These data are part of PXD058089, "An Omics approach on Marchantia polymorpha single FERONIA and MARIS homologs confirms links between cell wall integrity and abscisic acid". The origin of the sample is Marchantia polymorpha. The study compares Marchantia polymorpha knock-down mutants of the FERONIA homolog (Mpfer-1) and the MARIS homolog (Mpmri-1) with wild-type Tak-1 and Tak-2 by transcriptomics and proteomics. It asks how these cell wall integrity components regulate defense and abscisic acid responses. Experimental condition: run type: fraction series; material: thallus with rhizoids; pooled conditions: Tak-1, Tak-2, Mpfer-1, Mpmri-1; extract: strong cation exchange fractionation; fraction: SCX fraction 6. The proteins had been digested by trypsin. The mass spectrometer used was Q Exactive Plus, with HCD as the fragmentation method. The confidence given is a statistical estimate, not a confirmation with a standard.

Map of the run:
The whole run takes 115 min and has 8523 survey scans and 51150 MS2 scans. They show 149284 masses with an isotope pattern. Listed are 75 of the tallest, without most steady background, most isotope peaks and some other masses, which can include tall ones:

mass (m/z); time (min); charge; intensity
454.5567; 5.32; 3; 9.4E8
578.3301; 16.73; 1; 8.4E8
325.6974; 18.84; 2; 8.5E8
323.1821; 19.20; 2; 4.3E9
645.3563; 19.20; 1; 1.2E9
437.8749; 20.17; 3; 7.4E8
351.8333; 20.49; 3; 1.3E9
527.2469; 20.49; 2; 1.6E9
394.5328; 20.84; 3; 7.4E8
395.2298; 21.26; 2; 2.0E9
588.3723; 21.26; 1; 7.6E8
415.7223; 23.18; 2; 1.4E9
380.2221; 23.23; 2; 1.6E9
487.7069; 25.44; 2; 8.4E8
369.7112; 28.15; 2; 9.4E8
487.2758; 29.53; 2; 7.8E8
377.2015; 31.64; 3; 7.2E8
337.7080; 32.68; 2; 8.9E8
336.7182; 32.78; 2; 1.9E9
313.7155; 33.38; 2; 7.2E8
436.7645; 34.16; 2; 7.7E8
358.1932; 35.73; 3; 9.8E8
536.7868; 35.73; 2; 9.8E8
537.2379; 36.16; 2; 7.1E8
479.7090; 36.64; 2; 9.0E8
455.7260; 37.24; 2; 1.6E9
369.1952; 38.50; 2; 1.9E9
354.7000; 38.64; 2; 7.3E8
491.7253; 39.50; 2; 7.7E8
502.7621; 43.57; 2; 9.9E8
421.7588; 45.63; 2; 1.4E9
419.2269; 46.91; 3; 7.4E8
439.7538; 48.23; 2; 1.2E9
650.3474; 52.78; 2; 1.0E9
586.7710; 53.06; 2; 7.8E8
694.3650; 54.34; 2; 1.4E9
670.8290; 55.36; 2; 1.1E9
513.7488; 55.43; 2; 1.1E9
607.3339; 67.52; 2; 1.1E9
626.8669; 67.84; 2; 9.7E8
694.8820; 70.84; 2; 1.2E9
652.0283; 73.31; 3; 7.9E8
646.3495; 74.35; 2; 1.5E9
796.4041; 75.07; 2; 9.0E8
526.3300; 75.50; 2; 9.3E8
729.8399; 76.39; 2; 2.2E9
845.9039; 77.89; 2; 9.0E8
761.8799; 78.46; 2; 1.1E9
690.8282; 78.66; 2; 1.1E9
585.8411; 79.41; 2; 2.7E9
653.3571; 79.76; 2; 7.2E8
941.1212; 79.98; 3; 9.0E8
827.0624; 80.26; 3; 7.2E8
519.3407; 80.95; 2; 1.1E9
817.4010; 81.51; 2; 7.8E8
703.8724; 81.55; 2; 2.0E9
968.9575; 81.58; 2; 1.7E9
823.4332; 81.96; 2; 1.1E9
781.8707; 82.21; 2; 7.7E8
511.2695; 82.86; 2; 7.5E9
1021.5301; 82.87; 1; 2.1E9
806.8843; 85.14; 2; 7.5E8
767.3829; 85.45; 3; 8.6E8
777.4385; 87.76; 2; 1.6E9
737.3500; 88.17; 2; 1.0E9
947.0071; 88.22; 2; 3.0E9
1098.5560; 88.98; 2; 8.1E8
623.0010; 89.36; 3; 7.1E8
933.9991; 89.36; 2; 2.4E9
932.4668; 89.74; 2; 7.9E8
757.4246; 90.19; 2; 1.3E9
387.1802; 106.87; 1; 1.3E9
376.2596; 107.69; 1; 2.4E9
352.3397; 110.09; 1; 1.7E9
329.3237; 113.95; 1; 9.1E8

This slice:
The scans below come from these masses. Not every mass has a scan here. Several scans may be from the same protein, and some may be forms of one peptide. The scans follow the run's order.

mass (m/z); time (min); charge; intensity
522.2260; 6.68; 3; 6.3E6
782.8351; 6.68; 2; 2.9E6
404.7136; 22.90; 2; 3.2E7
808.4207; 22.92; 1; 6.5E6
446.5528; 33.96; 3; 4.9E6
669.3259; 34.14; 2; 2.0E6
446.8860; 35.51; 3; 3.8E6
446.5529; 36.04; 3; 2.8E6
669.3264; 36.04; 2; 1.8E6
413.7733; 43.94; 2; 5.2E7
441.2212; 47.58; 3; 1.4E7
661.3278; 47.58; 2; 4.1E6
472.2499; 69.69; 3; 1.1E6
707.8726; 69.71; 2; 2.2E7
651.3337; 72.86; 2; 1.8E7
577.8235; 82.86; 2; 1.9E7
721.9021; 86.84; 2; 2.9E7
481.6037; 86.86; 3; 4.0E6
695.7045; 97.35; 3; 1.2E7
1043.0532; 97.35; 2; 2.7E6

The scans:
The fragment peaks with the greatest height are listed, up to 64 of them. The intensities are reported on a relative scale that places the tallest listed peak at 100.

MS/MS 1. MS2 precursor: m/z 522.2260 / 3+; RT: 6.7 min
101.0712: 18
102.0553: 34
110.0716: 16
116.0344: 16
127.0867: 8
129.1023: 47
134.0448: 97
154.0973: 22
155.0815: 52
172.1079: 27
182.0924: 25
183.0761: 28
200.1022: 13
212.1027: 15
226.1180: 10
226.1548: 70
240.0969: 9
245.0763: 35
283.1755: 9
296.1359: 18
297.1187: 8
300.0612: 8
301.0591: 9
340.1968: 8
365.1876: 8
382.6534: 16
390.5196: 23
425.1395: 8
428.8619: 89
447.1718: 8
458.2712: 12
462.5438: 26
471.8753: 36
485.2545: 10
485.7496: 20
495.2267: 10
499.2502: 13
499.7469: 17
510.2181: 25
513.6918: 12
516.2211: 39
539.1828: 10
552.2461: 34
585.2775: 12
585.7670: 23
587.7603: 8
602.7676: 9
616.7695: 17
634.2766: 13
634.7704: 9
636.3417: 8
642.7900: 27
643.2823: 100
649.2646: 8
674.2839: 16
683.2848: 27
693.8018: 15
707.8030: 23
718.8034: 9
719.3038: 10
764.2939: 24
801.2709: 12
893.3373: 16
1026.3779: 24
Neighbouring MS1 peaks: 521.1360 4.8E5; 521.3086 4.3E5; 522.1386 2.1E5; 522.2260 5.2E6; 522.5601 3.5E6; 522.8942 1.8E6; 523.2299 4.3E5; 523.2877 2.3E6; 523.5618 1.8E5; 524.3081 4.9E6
What each peak is: y1 at 134.0448; y8 at 801.2709; y10 at 1026.3779; y10++ at 513.6918; y14++ at 683.2848; y15++ at 718.8034; b2 at 200.1022; b7 at 636.3417; y1-H2O at 116.0344; y2-H2O at 245.0763; y14-H2O++ at 674.2839; b2-H2O at 182.0924; b2-NH3 at 183.0761; b3-NH3 at 240.0969; b4-H2O at 296.1359; b4-NH3 at 297.1187; b11-H2O++ at 499.2502; b11-NH3++ at 499.7469; b13-H2O++ at 585.2775; b13-NH3++ at 585.7670; b14-H2O++ at 642.7900; b14-NH3++ at 643.2823; b15-NH3++ at 707.8030; a1 at 101.0712; a2 at 172.1079; precursor-H2O+++ at 516.2211; int GP-CO at 127.0867; int GP at 155.0815; int GGP at 212.1027; int PQ at 226.1180; int PK at 226.1548; int GPK at 283.1755; int GGPK at 340.1968; int HGDD at 425.1395; imm(E) at 102.0553; imm(H) at 110.0716; y15++ M+1 at 719.3038
Putative peptide: QAGGPKPQGGHGDDED
Chance of being right: 0.90
Source protein: CCT-theta (AXG93_3893s1050, A0A176WA26)

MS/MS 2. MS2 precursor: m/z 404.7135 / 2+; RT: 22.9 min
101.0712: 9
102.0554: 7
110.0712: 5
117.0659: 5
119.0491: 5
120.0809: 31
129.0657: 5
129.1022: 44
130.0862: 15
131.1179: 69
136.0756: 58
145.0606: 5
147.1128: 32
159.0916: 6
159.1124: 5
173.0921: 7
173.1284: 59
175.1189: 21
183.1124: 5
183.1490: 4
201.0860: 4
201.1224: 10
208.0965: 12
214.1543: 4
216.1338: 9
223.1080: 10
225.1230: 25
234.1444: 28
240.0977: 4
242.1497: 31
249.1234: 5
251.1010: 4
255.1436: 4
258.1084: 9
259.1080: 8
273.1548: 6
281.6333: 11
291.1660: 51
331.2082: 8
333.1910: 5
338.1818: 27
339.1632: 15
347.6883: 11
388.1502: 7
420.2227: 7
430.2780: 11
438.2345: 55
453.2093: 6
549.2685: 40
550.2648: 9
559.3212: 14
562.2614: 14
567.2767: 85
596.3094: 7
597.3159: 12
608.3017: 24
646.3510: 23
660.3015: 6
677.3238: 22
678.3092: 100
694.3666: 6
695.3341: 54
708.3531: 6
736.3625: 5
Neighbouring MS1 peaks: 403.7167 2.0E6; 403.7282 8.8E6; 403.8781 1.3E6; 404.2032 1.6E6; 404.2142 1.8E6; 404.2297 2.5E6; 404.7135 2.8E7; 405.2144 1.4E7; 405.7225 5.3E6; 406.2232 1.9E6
What each peak is: y1 at 147.1128; y2 at 234.1444; y3 at 291.1660; y4 at 438.2345; y5 at 567.2767; y6 at 695.3341; b2 at 242.1497; y1-H2O at 129.1022; y1-NH3 at 130.0862; y2-H2O at 216.1338; y3-H2O at 273.1548; y4-H2O at 420.2227; y5-H2O at 549.2685; y6-H2O at 677.3238; y6-NH3 at 678.3092; y6-H2O++ at 339.1632; b2-NH3 at 225.1230; a2 at 214.1543; int GS-CO at 117.0659; int GS at 145.0606; int QE-H2O at 240.0977; int QE at 258.1084; imm(Q) at 101.0712; imm(E) at 102.0554; imm(F) at 120.0809
Putative peptide: LQEFGSK
Chance of being right: 0.99
Source protein: CCT-theta (AXG93_3893s1050, A0A176WA26)

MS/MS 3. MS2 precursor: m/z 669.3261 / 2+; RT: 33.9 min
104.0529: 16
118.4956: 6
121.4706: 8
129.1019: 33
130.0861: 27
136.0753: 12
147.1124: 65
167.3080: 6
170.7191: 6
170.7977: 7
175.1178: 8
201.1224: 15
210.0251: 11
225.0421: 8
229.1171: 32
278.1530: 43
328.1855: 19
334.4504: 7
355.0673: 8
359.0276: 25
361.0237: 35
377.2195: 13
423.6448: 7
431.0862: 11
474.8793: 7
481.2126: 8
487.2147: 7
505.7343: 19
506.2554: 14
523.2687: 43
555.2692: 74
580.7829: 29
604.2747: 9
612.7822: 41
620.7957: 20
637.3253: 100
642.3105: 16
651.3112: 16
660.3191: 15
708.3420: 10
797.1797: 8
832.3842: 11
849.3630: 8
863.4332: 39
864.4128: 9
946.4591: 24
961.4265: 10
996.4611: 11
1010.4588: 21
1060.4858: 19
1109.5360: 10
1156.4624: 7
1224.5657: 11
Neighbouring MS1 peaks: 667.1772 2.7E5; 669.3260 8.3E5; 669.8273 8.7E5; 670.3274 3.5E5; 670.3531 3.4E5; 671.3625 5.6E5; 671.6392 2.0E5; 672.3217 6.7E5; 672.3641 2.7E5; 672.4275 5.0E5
What each peak is: y1 at 147.1124; y2 at 278.1530; y3 at 377.2195; y4 at 506.2554; y7 at 863.4332; y8 at 1010.4588; y8++ at 505.7343; y9 at 1109.5360; y9++ at 555.2692; y10 at 1224.5657; y10++ at 612.7822; b2 at 229.1171; b3 at 328.1855; b7 at 832.3842; b8 at 961.4265; b8++ at 481.2126; b9 at 1060.4858; y1-H2O at 129.1019; y1-NH3 at 130.0861; y8-CH4SO at 946.4591; y9-CH4SO++ at 523.2687; y10-CH4SO++ at 580.7829; a2 at 201.1224; precursor-CH4SO++ at 637.3253; precursor-H2O++ at 660.3191; int NKDE at 487.2147; imm(M) at 104.0529
Putative peptide: IDVM(ox)NKDEVMK
Chance of being right: 0.99
Source protein: CCT-theta (AXG93_3893s1050, A0A176WA26)

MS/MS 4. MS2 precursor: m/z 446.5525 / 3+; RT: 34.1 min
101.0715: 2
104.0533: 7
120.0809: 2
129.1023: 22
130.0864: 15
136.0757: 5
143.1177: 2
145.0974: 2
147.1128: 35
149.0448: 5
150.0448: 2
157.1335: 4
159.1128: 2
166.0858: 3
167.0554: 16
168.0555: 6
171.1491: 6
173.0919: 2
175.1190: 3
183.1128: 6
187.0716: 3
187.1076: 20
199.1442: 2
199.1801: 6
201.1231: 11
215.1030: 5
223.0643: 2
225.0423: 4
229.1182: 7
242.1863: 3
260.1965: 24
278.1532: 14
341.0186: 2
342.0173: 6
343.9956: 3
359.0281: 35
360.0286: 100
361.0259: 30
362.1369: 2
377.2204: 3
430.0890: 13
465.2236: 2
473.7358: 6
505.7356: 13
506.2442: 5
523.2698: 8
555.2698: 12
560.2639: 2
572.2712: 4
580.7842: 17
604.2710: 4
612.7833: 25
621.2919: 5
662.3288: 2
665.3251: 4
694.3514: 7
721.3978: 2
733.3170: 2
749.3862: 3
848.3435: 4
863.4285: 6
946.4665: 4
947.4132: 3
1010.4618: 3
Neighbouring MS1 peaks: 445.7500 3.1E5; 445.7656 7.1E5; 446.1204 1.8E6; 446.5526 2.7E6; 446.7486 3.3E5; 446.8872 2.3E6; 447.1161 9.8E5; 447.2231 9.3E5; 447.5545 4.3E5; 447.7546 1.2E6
Same neutral mass as scan 3, in a different charge state and at about the same time. Recurring here: scan 3's y1, y2, y3, y7, y8, y8++, y9++ and y10++.
What each peak is: y1 at 147.1128; y2 at 278.1532; y3 at 377.2204; y5 at 621.2919; y6 at 749.3862; y7 at 863.4285; y8 at 1010.4618; y8++ at 505.7356; y9++ at 555.2698; y10++ at 612.7833; b2 at 229.1182; y1-H2O at 129.1023; y1-NH3 at 130.0864; y8-CH4SO at 946.4665; y8-CH4SO++ at 473.7358; y9-CH4SO++ at 523.2698; y10-CH4SO++ at 580.7842; a2 at 201.1231; int DVM(ox) at 362.1369; imm(M) at 104.0533
Putative peptide: IDVM(ox)NKDEVMK
Chance of being right: 0.99
Source protein: CCT-theta (AXG93_3893s1050, A0A176WA26)

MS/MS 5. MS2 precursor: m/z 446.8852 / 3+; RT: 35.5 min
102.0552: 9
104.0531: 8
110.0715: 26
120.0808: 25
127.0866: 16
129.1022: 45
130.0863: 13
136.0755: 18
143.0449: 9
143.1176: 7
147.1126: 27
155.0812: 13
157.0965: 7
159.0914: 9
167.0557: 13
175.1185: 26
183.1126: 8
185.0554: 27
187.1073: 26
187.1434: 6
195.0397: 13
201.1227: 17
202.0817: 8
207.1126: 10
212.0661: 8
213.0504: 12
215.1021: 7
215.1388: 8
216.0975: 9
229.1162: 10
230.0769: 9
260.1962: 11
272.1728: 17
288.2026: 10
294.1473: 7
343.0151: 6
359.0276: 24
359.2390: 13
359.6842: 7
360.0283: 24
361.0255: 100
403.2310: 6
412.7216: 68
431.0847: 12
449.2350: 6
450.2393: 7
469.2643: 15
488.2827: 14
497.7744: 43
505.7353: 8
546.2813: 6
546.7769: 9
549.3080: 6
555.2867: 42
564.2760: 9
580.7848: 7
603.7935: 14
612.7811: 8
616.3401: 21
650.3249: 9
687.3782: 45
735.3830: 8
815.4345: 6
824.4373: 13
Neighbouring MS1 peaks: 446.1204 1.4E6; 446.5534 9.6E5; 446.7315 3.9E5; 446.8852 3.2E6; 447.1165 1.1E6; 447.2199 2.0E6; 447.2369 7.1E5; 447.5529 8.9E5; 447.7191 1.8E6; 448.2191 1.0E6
What each peak is: y1 at 147.1126; y2 at 294.1473; y8++ at 505.7353; y10++ at 612.7811; b2 at 229.1162; y1-H2O at 129.1022; y1-NH3 at 130.0863; y10-CH4SO++ at 580.7848; a2 at 201.1227; imm(E) at 102.0552; imm(M) at 104.0531
Putative peptide: IDVMNKDEVM(ox)K as its M+1 isotope
Chance of being right: 0.60
Source protein: CCT-theta (AXG93_3893s1050, A0A176WA26), if the peptide is right

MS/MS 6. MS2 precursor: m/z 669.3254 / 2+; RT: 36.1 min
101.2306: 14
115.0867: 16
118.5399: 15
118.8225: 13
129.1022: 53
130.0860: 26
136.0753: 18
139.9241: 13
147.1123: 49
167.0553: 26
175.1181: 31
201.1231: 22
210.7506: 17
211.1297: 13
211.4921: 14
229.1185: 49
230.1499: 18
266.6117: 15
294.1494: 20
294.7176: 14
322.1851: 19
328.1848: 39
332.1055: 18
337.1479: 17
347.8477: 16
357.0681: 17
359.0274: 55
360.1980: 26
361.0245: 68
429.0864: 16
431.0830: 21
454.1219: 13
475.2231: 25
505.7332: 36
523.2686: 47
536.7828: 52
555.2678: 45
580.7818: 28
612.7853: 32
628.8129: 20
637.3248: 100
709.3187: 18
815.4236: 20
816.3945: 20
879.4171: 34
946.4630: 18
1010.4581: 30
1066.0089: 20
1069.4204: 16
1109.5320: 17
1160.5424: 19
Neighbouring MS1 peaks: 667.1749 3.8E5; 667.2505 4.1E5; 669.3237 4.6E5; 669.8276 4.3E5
The same neutral mass as scan 4, at another charge, but 2 min later. A modification may sit on another residue here, which would move the fragments between the two sites. Recurring here: that scan's b2, y1, y8, y8++, y9++ and y10++.
What each peak is: y1 at 147.1123; y2 at 294.1494; y7 at 879.4171; y8 at 1010.4581; y8++ at 505.7332; y9 at 1109.5320; y9++ at 555.2678; y10++ at 612.7853; b2 at 229.1185; b3 at 328.1848; b7 at 816.3945; y1-H2O at 129.1022; y1-NH3 at 130.0860; y2-CH4SO at 230.1499; y7-CH4SO at 815.4236; y8-CH4SO at 946.4630; y9-CH4SO++ at 523.2686; y10-CH4SO++ at 580.7818; a2 at 201.1231; precursor-CH4SO++ at 637.3248
Putative peptide: IDVMNKDEVM(ox)K
Chance of being right: 0.99
Source protein: CCT-theta (AXG93_3893s1050, A0A176WA26)

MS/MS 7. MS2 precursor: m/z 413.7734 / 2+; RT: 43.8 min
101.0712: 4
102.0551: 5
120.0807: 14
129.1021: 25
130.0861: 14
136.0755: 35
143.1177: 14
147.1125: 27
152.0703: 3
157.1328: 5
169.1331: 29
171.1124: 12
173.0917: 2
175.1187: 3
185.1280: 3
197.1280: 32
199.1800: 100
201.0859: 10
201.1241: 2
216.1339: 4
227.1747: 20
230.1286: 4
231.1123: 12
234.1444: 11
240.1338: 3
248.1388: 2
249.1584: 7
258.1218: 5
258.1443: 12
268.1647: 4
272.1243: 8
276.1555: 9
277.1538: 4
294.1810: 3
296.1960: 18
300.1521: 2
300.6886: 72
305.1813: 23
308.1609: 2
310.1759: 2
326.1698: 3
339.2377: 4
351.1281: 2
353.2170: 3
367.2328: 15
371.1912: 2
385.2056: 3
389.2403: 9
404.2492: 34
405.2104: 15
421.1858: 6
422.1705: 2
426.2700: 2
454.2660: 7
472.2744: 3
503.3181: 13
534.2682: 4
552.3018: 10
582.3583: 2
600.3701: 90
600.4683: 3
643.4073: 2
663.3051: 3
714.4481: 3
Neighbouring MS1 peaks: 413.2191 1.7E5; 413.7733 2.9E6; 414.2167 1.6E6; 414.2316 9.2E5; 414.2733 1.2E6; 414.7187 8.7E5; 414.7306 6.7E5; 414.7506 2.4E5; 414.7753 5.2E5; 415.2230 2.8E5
What each peak is: y1 at 147.1125; y2 at 234.1444; y3 at 305.1813; y4 at 404.2492; y5 at 503.3181; y6 at 600.3701; y6++ at 300.6886; b2 at 227.1747; y1-H2O at 129.1021; y1-NH3 at 130.0861; y2-H2O at 216.1339; y6-H2O at 582.3583; a2 at 199.1800; int VA-CO at 143.1177; int PV-CO at 169.1331; int VA at 171.1124; int PV at 197.1280; int VAS-H2O at 240.1338; int VAS at 258.1443; int PVV at 296.1960; int PVVA at 367.2328; int PVVAS at 454.2660
Putative peptide: IIPVVASK
Chance of being right: 0.99
Source protein: CCT-theta (AXG93_3893s1050, A0A176WA26)

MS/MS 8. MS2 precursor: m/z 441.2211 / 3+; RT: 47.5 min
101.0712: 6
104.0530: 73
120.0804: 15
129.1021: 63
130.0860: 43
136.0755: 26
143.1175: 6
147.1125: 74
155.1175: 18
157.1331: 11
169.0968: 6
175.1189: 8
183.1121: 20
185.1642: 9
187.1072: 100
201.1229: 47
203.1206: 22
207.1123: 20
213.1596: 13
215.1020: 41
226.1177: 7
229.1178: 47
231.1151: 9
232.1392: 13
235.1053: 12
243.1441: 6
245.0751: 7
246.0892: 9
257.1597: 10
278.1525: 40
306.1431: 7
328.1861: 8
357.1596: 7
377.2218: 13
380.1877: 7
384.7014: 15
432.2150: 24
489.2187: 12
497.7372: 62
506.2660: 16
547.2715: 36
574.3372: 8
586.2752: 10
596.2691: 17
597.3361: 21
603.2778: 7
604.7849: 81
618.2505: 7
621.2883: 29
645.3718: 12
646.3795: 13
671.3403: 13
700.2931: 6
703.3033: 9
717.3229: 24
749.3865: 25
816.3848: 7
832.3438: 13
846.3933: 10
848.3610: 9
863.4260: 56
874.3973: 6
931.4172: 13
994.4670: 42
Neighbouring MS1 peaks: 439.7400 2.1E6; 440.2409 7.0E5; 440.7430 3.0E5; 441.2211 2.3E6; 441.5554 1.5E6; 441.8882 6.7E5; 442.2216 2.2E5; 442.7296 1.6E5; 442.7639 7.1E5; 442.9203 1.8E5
Compared with scan 4, this peptide measures about 15.99 Da lighter. Shared peaks include scan 4's b2, y1, y2, y3, y5, y6 and y7. Shifted by that mass, divided by the ion's charge: that scan's y8 to 994.4670, y8++ to 497.7372, y9++ to 547.2715, y10++ to 604.7849.
What each peak is: y1 at 147.1125; y2 at 278.1525; y3 at 377.2218; y4 at 506.2660; y5 at 621.2883; y6 at 749.3865; y7 at 863.4260; y7++ at 432.2150; y8 at 994.4670; y8++ at 497.7372; y9++ at 547.2715; y10++ at 604.7849; b2 at 229.1178; b3 at 328.1861; b7 at 816.3848; y1-H2O at 129.1021; y1-NH3 at 130.0860; y5-H2O at 603.2778; y7-NH3 at 846.3933; y8-NH3++ at 489.2187; y10-NH3++ at 596.2691; a2 at 201.1229; int DV-CO at 187.1072; int VM-CO at 203.1206; int DV at 215.1020; int VM at 231.1151; int NK at 243.1441; int DE at 245.0751; int MN at 246.0892; imm(M) at 104.0530
Putative peptide: IDVMNKDEVMK
Chance of being right: 0.99
Source protein: CCT-theta (AXG93_3893s1050, A0A176WA26)

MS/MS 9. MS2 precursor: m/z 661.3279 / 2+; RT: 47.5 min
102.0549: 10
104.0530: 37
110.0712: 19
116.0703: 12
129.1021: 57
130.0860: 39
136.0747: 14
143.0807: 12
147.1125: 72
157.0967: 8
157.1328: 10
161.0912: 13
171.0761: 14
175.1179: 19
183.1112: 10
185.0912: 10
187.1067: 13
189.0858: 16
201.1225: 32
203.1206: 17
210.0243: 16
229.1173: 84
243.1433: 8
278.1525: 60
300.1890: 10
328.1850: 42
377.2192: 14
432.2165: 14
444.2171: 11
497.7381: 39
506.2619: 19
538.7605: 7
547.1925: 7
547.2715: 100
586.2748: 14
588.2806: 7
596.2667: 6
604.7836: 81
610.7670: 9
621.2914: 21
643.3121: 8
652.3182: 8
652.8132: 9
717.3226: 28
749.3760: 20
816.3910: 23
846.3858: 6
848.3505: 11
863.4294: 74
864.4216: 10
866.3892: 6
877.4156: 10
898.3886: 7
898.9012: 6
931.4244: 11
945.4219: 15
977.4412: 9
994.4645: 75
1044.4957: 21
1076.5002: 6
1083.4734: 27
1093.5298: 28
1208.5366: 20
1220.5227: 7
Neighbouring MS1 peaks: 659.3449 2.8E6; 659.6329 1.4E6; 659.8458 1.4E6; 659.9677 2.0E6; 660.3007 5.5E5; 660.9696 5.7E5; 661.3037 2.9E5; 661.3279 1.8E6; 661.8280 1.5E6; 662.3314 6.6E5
The same neutral mass as scan 8, in a different charge state and at about the same time. The peaks in common include that scan's y5, y6, y7, y7++, y8, y8++, y9++ and y10++.
What each peak is: y1 at 147.1125; y2 at 278.1525; y3 at 377.2192; y4 at 506.2619; y5 at 621.2914; y6 at 749.3760; y7 at 863.4294; y7++ at 432.2165; y8 at 994.4645; y8++ at 497.7381; y9 at 1093.5298; y9++ at 547.2715; y10++ at 604.7836; b2 at 229.1173; b3 at 328.1850; b7 at 816.3910; b8 at 945.4219; b9 at 1044.4957; b10++ at 588.2806; y1-H2O at 129.1021; y1-NH3 at 130.0860; y7-NH3 at 846.3858; y8-NH3 at 977.4412; y9-NH3 at 1076.5002; y9-NH3++ at 538.7605; y10-NH3++ at 596.2667; a2 at 201.1225; a3 at 300.1890; precursor-H2O++ at 652.3182; precursor-NH3++ at 652.8132; int NK at 243.1433; imm(E) at 102.0549; imm(M) at 104.0530
Putative peptide: IDVMNKDEVMK
Chance of being right: 0.99
Source protein: CCT-theta (AXG93_3893s1050, A0A176WA26)

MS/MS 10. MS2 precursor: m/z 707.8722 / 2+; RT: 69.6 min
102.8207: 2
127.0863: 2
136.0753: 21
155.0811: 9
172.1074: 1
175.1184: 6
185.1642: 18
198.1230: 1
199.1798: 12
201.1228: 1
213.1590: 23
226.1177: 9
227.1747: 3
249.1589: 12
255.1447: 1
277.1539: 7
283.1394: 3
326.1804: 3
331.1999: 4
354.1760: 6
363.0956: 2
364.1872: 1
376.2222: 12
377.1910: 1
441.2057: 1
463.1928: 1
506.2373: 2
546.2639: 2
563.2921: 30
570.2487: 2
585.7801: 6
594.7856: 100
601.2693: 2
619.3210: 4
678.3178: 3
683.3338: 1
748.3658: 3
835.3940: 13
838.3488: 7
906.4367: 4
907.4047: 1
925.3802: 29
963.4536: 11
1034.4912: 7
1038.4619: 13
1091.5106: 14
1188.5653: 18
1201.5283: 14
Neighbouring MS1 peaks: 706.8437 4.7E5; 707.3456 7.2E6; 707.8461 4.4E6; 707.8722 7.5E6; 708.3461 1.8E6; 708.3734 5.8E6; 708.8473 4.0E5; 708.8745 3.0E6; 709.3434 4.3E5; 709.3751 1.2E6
What each peak is: y1 at 175.1184; y3 at 377.1910; y4 at 506.2373; y5 at 619.3210; y6 at 748.3658; y7 at 835.3940; y8 at 906.4367; y9 at 963.4536; y10 at 1034.4912; y11 at 1091.5106; y11++ at 546.2639; y12 at 1188.5653; y12++ at 594.7856; b2 at 227.1747; y12-H2O++ at 585.7801; a2 at 199.1798; int PG-CO at 127.0863; int PG at 155.0811; int PGA at 226.1177; int PGAG at 283.1394; int PGAGA at 354.1760; int PGAGAS at 441.2057
Putative peptide: LIPGAGASEIEMAR
Chance of being right: 0.99
Source protein: CCT-theta (AXG93_3893s1050, A0A176WA26)
Likely also present: VLYLSC(cam)DPYQR [z=2] - b2 at 213.1590; b3 at 376.2222; y4 at 563.2921; y5 at 678.3178; y6 at 838.3488; y7 at 925.3802; y8 at 1038.4619; y9 at 1201.5283

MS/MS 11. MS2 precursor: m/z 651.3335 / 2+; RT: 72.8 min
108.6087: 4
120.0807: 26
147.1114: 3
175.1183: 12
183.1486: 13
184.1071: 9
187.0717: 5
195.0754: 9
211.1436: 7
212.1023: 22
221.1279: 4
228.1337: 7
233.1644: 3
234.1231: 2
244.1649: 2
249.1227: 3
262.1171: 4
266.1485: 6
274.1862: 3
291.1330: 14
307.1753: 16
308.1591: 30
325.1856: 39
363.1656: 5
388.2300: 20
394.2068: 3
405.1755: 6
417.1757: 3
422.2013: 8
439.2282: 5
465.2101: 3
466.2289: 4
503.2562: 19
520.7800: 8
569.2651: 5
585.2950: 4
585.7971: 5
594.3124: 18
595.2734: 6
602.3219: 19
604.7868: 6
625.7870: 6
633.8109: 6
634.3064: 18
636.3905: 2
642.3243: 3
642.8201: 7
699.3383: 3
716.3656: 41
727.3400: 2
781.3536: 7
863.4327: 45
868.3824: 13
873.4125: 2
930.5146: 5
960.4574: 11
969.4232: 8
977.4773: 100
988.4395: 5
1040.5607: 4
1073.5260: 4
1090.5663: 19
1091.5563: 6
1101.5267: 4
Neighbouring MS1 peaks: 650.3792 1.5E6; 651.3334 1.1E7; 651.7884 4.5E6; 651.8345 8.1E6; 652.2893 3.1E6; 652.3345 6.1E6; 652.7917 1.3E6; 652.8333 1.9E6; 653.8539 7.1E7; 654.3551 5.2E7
What each peak is: y1 at 175.1183; y2 at 274.1862; y3 at 388.2300; y4 at 503.2562; y5 at 602.3219; y6 at 716.3656; y7 at 863.4327; y8 at 977.4773; y9 at 1090.5663; y10++ at 594.3124; b2 at 212.1023; b3 at 325.1856; b4 at 439.2282; y5-NH3 at 585.2950; y6-NH3 at 699.3383; y8-NH3 at 960.4574; y9-NH3 at 1073.5260; y10-NH3++ at 585.7971; b2-NH3 at 195.0754; b3-H2O at 307.1753; b3-NH3 at 308.1591; b4-NH3 at 422.2013; b5-NH3 at 569.2651; a2 at 184.1071; precursor-H2O++ at 642.3243; precursor-NH3++ at 642.8201; int PL-CO at 183.1486; int PL at 211.1436; int LN at 228.1337; int NF-CO at 234.1231; int NF at 262.1171; imm(F) at 120.0807
Putative peptide: NPLNFNVDNVR
Chance of being right: 0.99
Source protein: CCT-theta (AXG93_3893s1050, A0A176WA26)

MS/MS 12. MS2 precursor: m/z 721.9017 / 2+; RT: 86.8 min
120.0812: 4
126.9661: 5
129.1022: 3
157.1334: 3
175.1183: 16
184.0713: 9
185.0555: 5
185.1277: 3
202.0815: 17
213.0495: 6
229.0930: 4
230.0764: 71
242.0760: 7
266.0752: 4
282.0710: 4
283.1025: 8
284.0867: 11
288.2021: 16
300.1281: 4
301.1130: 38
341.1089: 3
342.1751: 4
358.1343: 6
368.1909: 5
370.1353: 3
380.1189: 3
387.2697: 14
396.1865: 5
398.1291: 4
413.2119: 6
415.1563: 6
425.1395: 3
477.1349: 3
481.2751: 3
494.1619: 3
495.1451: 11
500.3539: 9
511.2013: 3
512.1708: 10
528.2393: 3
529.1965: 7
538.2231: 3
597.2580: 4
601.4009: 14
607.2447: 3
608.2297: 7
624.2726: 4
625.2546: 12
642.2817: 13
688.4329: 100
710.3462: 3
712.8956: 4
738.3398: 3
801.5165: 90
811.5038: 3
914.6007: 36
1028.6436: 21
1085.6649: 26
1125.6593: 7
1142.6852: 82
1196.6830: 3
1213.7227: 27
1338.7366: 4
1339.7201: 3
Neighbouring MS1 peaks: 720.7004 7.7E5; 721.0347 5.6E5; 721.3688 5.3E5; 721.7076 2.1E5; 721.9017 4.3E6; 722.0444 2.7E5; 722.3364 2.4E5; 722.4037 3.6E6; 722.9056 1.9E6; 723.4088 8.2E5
What each peak is: y1 at 175.1183; y2 at 288.2021; y3 at 387.2697; y4 at 500.3539; y5 at 601.4009; y6 at 688.4329; y7 at 801.5165; y8 at 914.6007; y9 at 1028.6436; y10 at 1085.6649; y11 at 1142.6852; y12 at 1213.7227; b2 at 230.0764; b3 at 301.1130; b4 at 358.1343; b5 at 415.1563; b6 at 529.1965; b7 at 642.2817; y11-NH3 at 1125.6593; b2-NH3 at 213.0495; b3-H2O at 283.1025; b3-NH3 at 284.0867; b4-NH3 at 341.1089; b5-NH3 at 398.1291; b6-NH3 at 512.1708; b7-H2O at 624.2726; b7-NH3 at 625.2546; b8-NH3 at 738.3398; a2 at 202.0815; precursor-H2O++ at 712.8956; int GGN at 229.0930; int AGGN at 300.1281; int GGNL at 342.1751
Putative peptide: NDAGGNLISTLVLR
Chance of being right: 0.99
Source protein: CCT-theta (AXG93_3893s1050, A0A176WA26)

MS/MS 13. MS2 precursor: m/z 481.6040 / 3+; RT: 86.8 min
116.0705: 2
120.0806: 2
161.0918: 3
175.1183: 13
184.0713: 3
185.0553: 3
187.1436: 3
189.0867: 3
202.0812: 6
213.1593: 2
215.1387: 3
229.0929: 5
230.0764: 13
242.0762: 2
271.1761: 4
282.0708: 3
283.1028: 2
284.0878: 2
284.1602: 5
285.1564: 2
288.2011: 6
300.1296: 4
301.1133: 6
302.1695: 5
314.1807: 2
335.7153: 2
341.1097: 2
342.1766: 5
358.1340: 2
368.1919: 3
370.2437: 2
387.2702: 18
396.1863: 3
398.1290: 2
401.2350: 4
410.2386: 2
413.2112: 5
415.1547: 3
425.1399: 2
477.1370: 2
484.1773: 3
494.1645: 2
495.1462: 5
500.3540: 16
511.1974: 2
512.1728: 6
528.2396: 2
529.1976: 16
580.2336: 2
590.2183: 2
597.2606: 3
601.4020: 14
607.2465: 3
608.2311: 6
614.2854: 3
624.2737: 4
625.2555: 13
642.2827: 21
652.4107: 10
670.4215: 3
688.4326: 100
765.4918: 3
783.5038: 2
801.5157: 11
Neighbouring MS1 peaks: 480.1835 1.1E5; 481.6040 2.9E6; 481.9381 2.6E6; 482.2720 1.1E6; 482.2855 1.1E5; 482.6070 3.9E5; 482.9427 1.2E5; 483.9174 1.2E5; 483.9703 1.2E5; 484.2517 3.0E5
The same neutral mass as scan 12, in a different charge state and at about the same time. The peaks in common include that scan's b7, y1, y2, y3, y4, y5, y6 and y7.
What each peak is: y1 at 175.1183; y2 at 288.2011; y3 at 387.2702; y4 at 500.3540; y5 at 601.4020; y6 at 688.4326; y7 at 801.5157; b2 at 230.0764; b3 at 301.1133; b4 at 358.1340; b5 at 415.1547; b6 at 529.1976; b7 at 642.2827; y2-NH3 at 271.1761; y3-NH3 at 370.2437; y6-H2O at 670.4215; y6-H2O++ at 335.7153; y7-H2O at 783.5038; b3-H2O at 283.1028; b3-NH3 at 284.0878; b4-NH3 at 341.1097; b5-NH3 at 398.1290; b6-NH3 at 512.1728; b7-H2O at 624.2737; b7-NH3 at 625.2555; a2 at 202.0812; a7 at 614.2854; int ST-CO at 161.0918; int TL-CO at 187.1436; int ST at 189.0867; int LV at 213.1593; int TL at 215.1387; int GGN at 229.0929; int IST-H2O at 284.1602; int GNL at 285.1564; int AGGN at 300.1296; int IST at 302.1695; int GGNL at 342.1766; int STLV at 401.2350
Putative peptide: NDAGGNLISTLVLR
Chance of being right: 0.99
Source protein: CCT-theta (AXG93_3893s1050, A0A176WA26)

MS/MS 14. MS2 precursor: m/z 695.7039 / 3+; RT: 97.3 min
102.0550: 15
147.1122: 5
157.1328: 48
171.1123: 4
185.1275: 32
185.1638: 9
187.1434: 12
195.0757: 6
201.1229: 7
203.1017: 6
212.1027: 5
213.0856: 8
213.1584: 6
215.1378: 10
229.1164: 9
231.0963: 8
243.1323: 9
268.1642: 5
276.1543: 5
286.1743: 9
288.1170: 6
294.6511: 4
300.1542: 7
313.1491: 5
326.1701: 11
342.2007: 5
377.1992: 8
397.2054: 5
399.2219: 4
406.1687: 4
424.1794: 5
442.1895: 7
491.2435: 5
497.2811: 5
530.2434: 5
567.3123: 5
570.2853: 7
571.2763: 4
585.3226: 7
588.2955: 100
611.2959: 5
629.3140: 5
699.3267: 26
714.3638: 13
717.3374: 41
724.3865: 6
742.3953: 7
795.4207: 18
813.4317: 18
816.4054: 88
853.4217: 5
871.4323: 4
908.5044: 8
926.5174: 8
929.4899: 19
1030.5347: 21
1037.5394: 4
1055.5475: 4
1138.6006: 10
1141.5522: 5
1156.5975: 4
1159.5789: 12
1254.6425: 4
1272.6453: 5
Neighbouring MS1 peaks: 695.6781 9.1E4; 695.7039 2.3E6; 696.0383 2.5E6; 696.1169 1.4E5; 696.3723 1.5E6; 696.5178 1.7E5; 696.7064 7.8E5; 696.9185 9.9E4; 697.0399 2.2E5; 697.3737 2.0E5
What each peak is: y1 at 147.1122; y2 at 276.1543; y3 at 377.1992; y4 at 491.2435; y5 at 588.2955; y5++ at 294.6511; y6 at 717.3374; y7 at 816.4054; y8 at 929.4899; y9 at 1030.5347; y10 at 1159.5789; b2 at 185.1275; b3 at 286.1743; b6 at 585.3226; b7 at 714.3638; b8 at 813.4317; b9 at 926.5174; b10 at 1055.5475; b11 at 1156.5975; y5-H2O at 570.2853; y6-H2O at 699.3267; y11-H2O at 1254.6425; b3-H2O at 268.1642; b4-H2O at 397.2054; b6-H2O at 567.3123; b8-H2O at 795.4207; b9-H2O at 908.5044; b10-H2O at 1037.5394; b11-H2O at 1138.6006; a2 at 157.1328; int GL at 171.1123; int VL-CO at 185.1638; int LT-CO at 187.1434; int EV-CO at 201.1229; int TE-CO at 203.1017; int PN at 212.1027; int TE-H2O at 213.0856; int VL at 213.1584; int LT at 215.1378; int EV at 229.1164; int TE at 231.0963; int LE at 243.1323; int TEG at 288.1170; int EGL at 300.1542; int PNT at 313.1491; int VEP at 326.1701; int LEV at 342.2007; int GLEV at 399.2219; int EPNT at 442.1895; imm(E) at 102.0550
Putative peptide: ALTEGLEVLETLVEPNTEK
Chance of being right: 0.99
Source protein: CCT-theta (AXG93_3893s1050, A0A176WA26)

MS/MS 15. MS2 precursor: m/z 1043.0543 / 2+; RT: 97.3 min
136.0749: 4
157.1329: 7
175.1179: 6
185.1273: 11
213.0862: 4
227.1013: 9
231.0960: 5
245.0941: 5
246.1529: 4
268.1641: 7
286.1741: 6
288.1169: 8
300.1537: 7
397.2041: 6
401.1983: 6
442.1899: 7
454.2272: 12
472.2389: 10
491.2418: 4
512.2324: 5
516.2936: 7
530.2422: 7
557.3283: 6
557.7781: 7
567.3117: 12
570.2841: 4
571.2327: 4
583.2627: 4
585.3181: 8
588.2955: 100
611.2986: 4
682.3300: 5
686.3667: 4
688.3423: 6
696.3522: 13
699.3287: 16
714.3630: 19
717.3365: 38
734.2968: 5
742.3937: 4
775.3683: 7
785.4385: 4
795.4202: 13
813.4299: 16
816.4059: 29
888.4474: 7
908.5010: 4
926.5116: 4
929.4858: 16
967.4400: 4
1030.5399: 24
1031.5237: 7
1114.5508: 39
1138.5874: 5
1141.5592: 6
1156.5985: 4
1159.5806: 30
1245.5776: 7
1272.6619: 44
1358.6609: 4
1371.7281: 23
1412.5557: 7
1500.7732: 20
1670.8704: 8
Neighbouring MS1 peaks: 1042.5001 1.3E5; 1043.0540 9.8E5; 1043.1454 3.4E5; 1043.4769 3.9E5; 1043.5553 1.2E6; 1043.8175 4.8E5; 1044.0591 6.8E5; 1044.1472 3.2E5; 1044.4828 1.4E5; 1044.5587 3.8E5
Same neutral mass as scan 14, at another charge and at about the same time. Shared peaks include scan 14's b11, y4, y5, y6, y7, y8, y9 and y10.
What each peak is: y4 at 491.2418; y5 at 588.2955; y6 at 717.3365; y7 at 816.4059; y8 at 929.4858; y9 at 1030.5399; y10 at 1159.5806; y11 at 1272.6619; y12 at 1371.7281; y12++ at 686.3667; y13 at 1500.7732; y15 at 1670.8704; b2 at 185.1273; b3 at 286.1741; b5 at 472.2389; b6 at 585.3181; b7 at 714.3630; b8 at 813.4299; b9 at 926.5116; b11 at 1156.5985; y5-H2O at 570.2841; y6-H2O at 699.3287; y10-H2O at 1141.5592; b3-H2O at 268.1641; b4-H2O at 397.2041; b5-H2O at 454.2272; b6-H2O at 567.3117; b7-H2O at 696.3522; b8-H2O at 795.4202; b9-H2O at 908.5010; b11-H2O at 1138.5874; a2 at 157.1329; a6 at 557.3283; a8 at 785.4385; int TE-H2O at 213.0862; int EP at 227.1013; int TE at 231.0960; int TEG at 288.1169; int EGL at 300.1537; int LTEG at 401.1983; int EPNT at 442.1899
Putative peptide: ALTEGLEVLETLVEPNTEK
Chance of being right: 0.99
Source protein: CCT-theta (AXG93_3893s1050, A0A176WA26)

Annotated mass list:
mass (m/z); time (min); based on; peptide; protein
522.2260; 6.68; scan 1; QAGGPKPQGGHGDDED; CCT-theta (A0A176WA26)
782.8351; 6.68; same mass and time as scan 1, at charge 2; QAGGPKPQGGHGDDED; CCT-theta (A0A176WA26)
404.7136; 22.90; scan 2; LQEFGSK; CCT-theta (A0A176WA26)
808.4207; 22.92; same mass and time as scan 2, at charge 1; LQEFGSK; CCT-theta (A0A176WA26)
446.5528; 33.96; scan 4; IDVM(ox)NKDEVMK; CCT-theta (A0A176WA26)
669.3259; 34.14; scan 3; IDVM(ox)NKDEVMK; CCT-theta (A0A176WA26)
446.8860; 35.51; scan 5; IDVMNKDEVM(ox)K as its M+1 isotope (uncertain); CCT-theta (A0A176WA26), if the peptide is right
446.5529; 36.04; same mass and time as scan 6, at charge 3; IDVMNKDEVM(ox)K; CCT-theta (A0A176WA26)
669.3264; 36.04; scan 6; IDVMNKDEVM(ox)K; CCT-theta (A0A176WA26)
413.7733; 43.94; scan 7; IIPVVASK; CCT-theta (A0A176WA26)
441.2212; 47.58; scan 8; IDVMNKDEVMK; CCT-theta (A0A176WA26)
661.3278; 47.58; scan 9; IDVMNKDEVMK; CCT-theta (A0A176WA26)
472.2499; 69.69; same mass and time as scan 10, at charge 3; LIPGAGASEIEMAR; CCT-theta (A0A176WA26)
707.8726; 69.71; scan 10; LIPGAGASEIEMAR; CCT-theta (A0A176WA26)
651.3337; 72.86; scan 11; NPLNFNVDNVR; CCT-theta (A0A176WA26)
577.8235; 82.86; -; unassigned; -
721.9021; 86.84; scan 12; NDAGGNLISTLVLR; CCT-theta (A0A176WA26)
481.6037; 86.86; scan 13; NDAGGNLISTLVLR; CCT-theta (A0A176WA26)
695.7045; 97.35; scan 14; ALTEGLEVLETLVEPNTEK; CCT-theta (A0A176WA26)
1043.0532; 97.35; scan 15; ALTEGLEVLETLVEPNTEK; CCT-theta (A0A176WA26)

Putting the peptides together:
- Scans 1, 2, 3, 4, 6, 7, 8, 9, 10, 11, 12, 13, 14 and 15: 8 peptides of CCT-theta (AXG93_3893s1050, A0A176WA26). These scans cover residues 229-258, 260-267, 290-300, 462-475, 505-518, 520-526 and 621-636 of its 636 residues. Scan 5 may belong here too.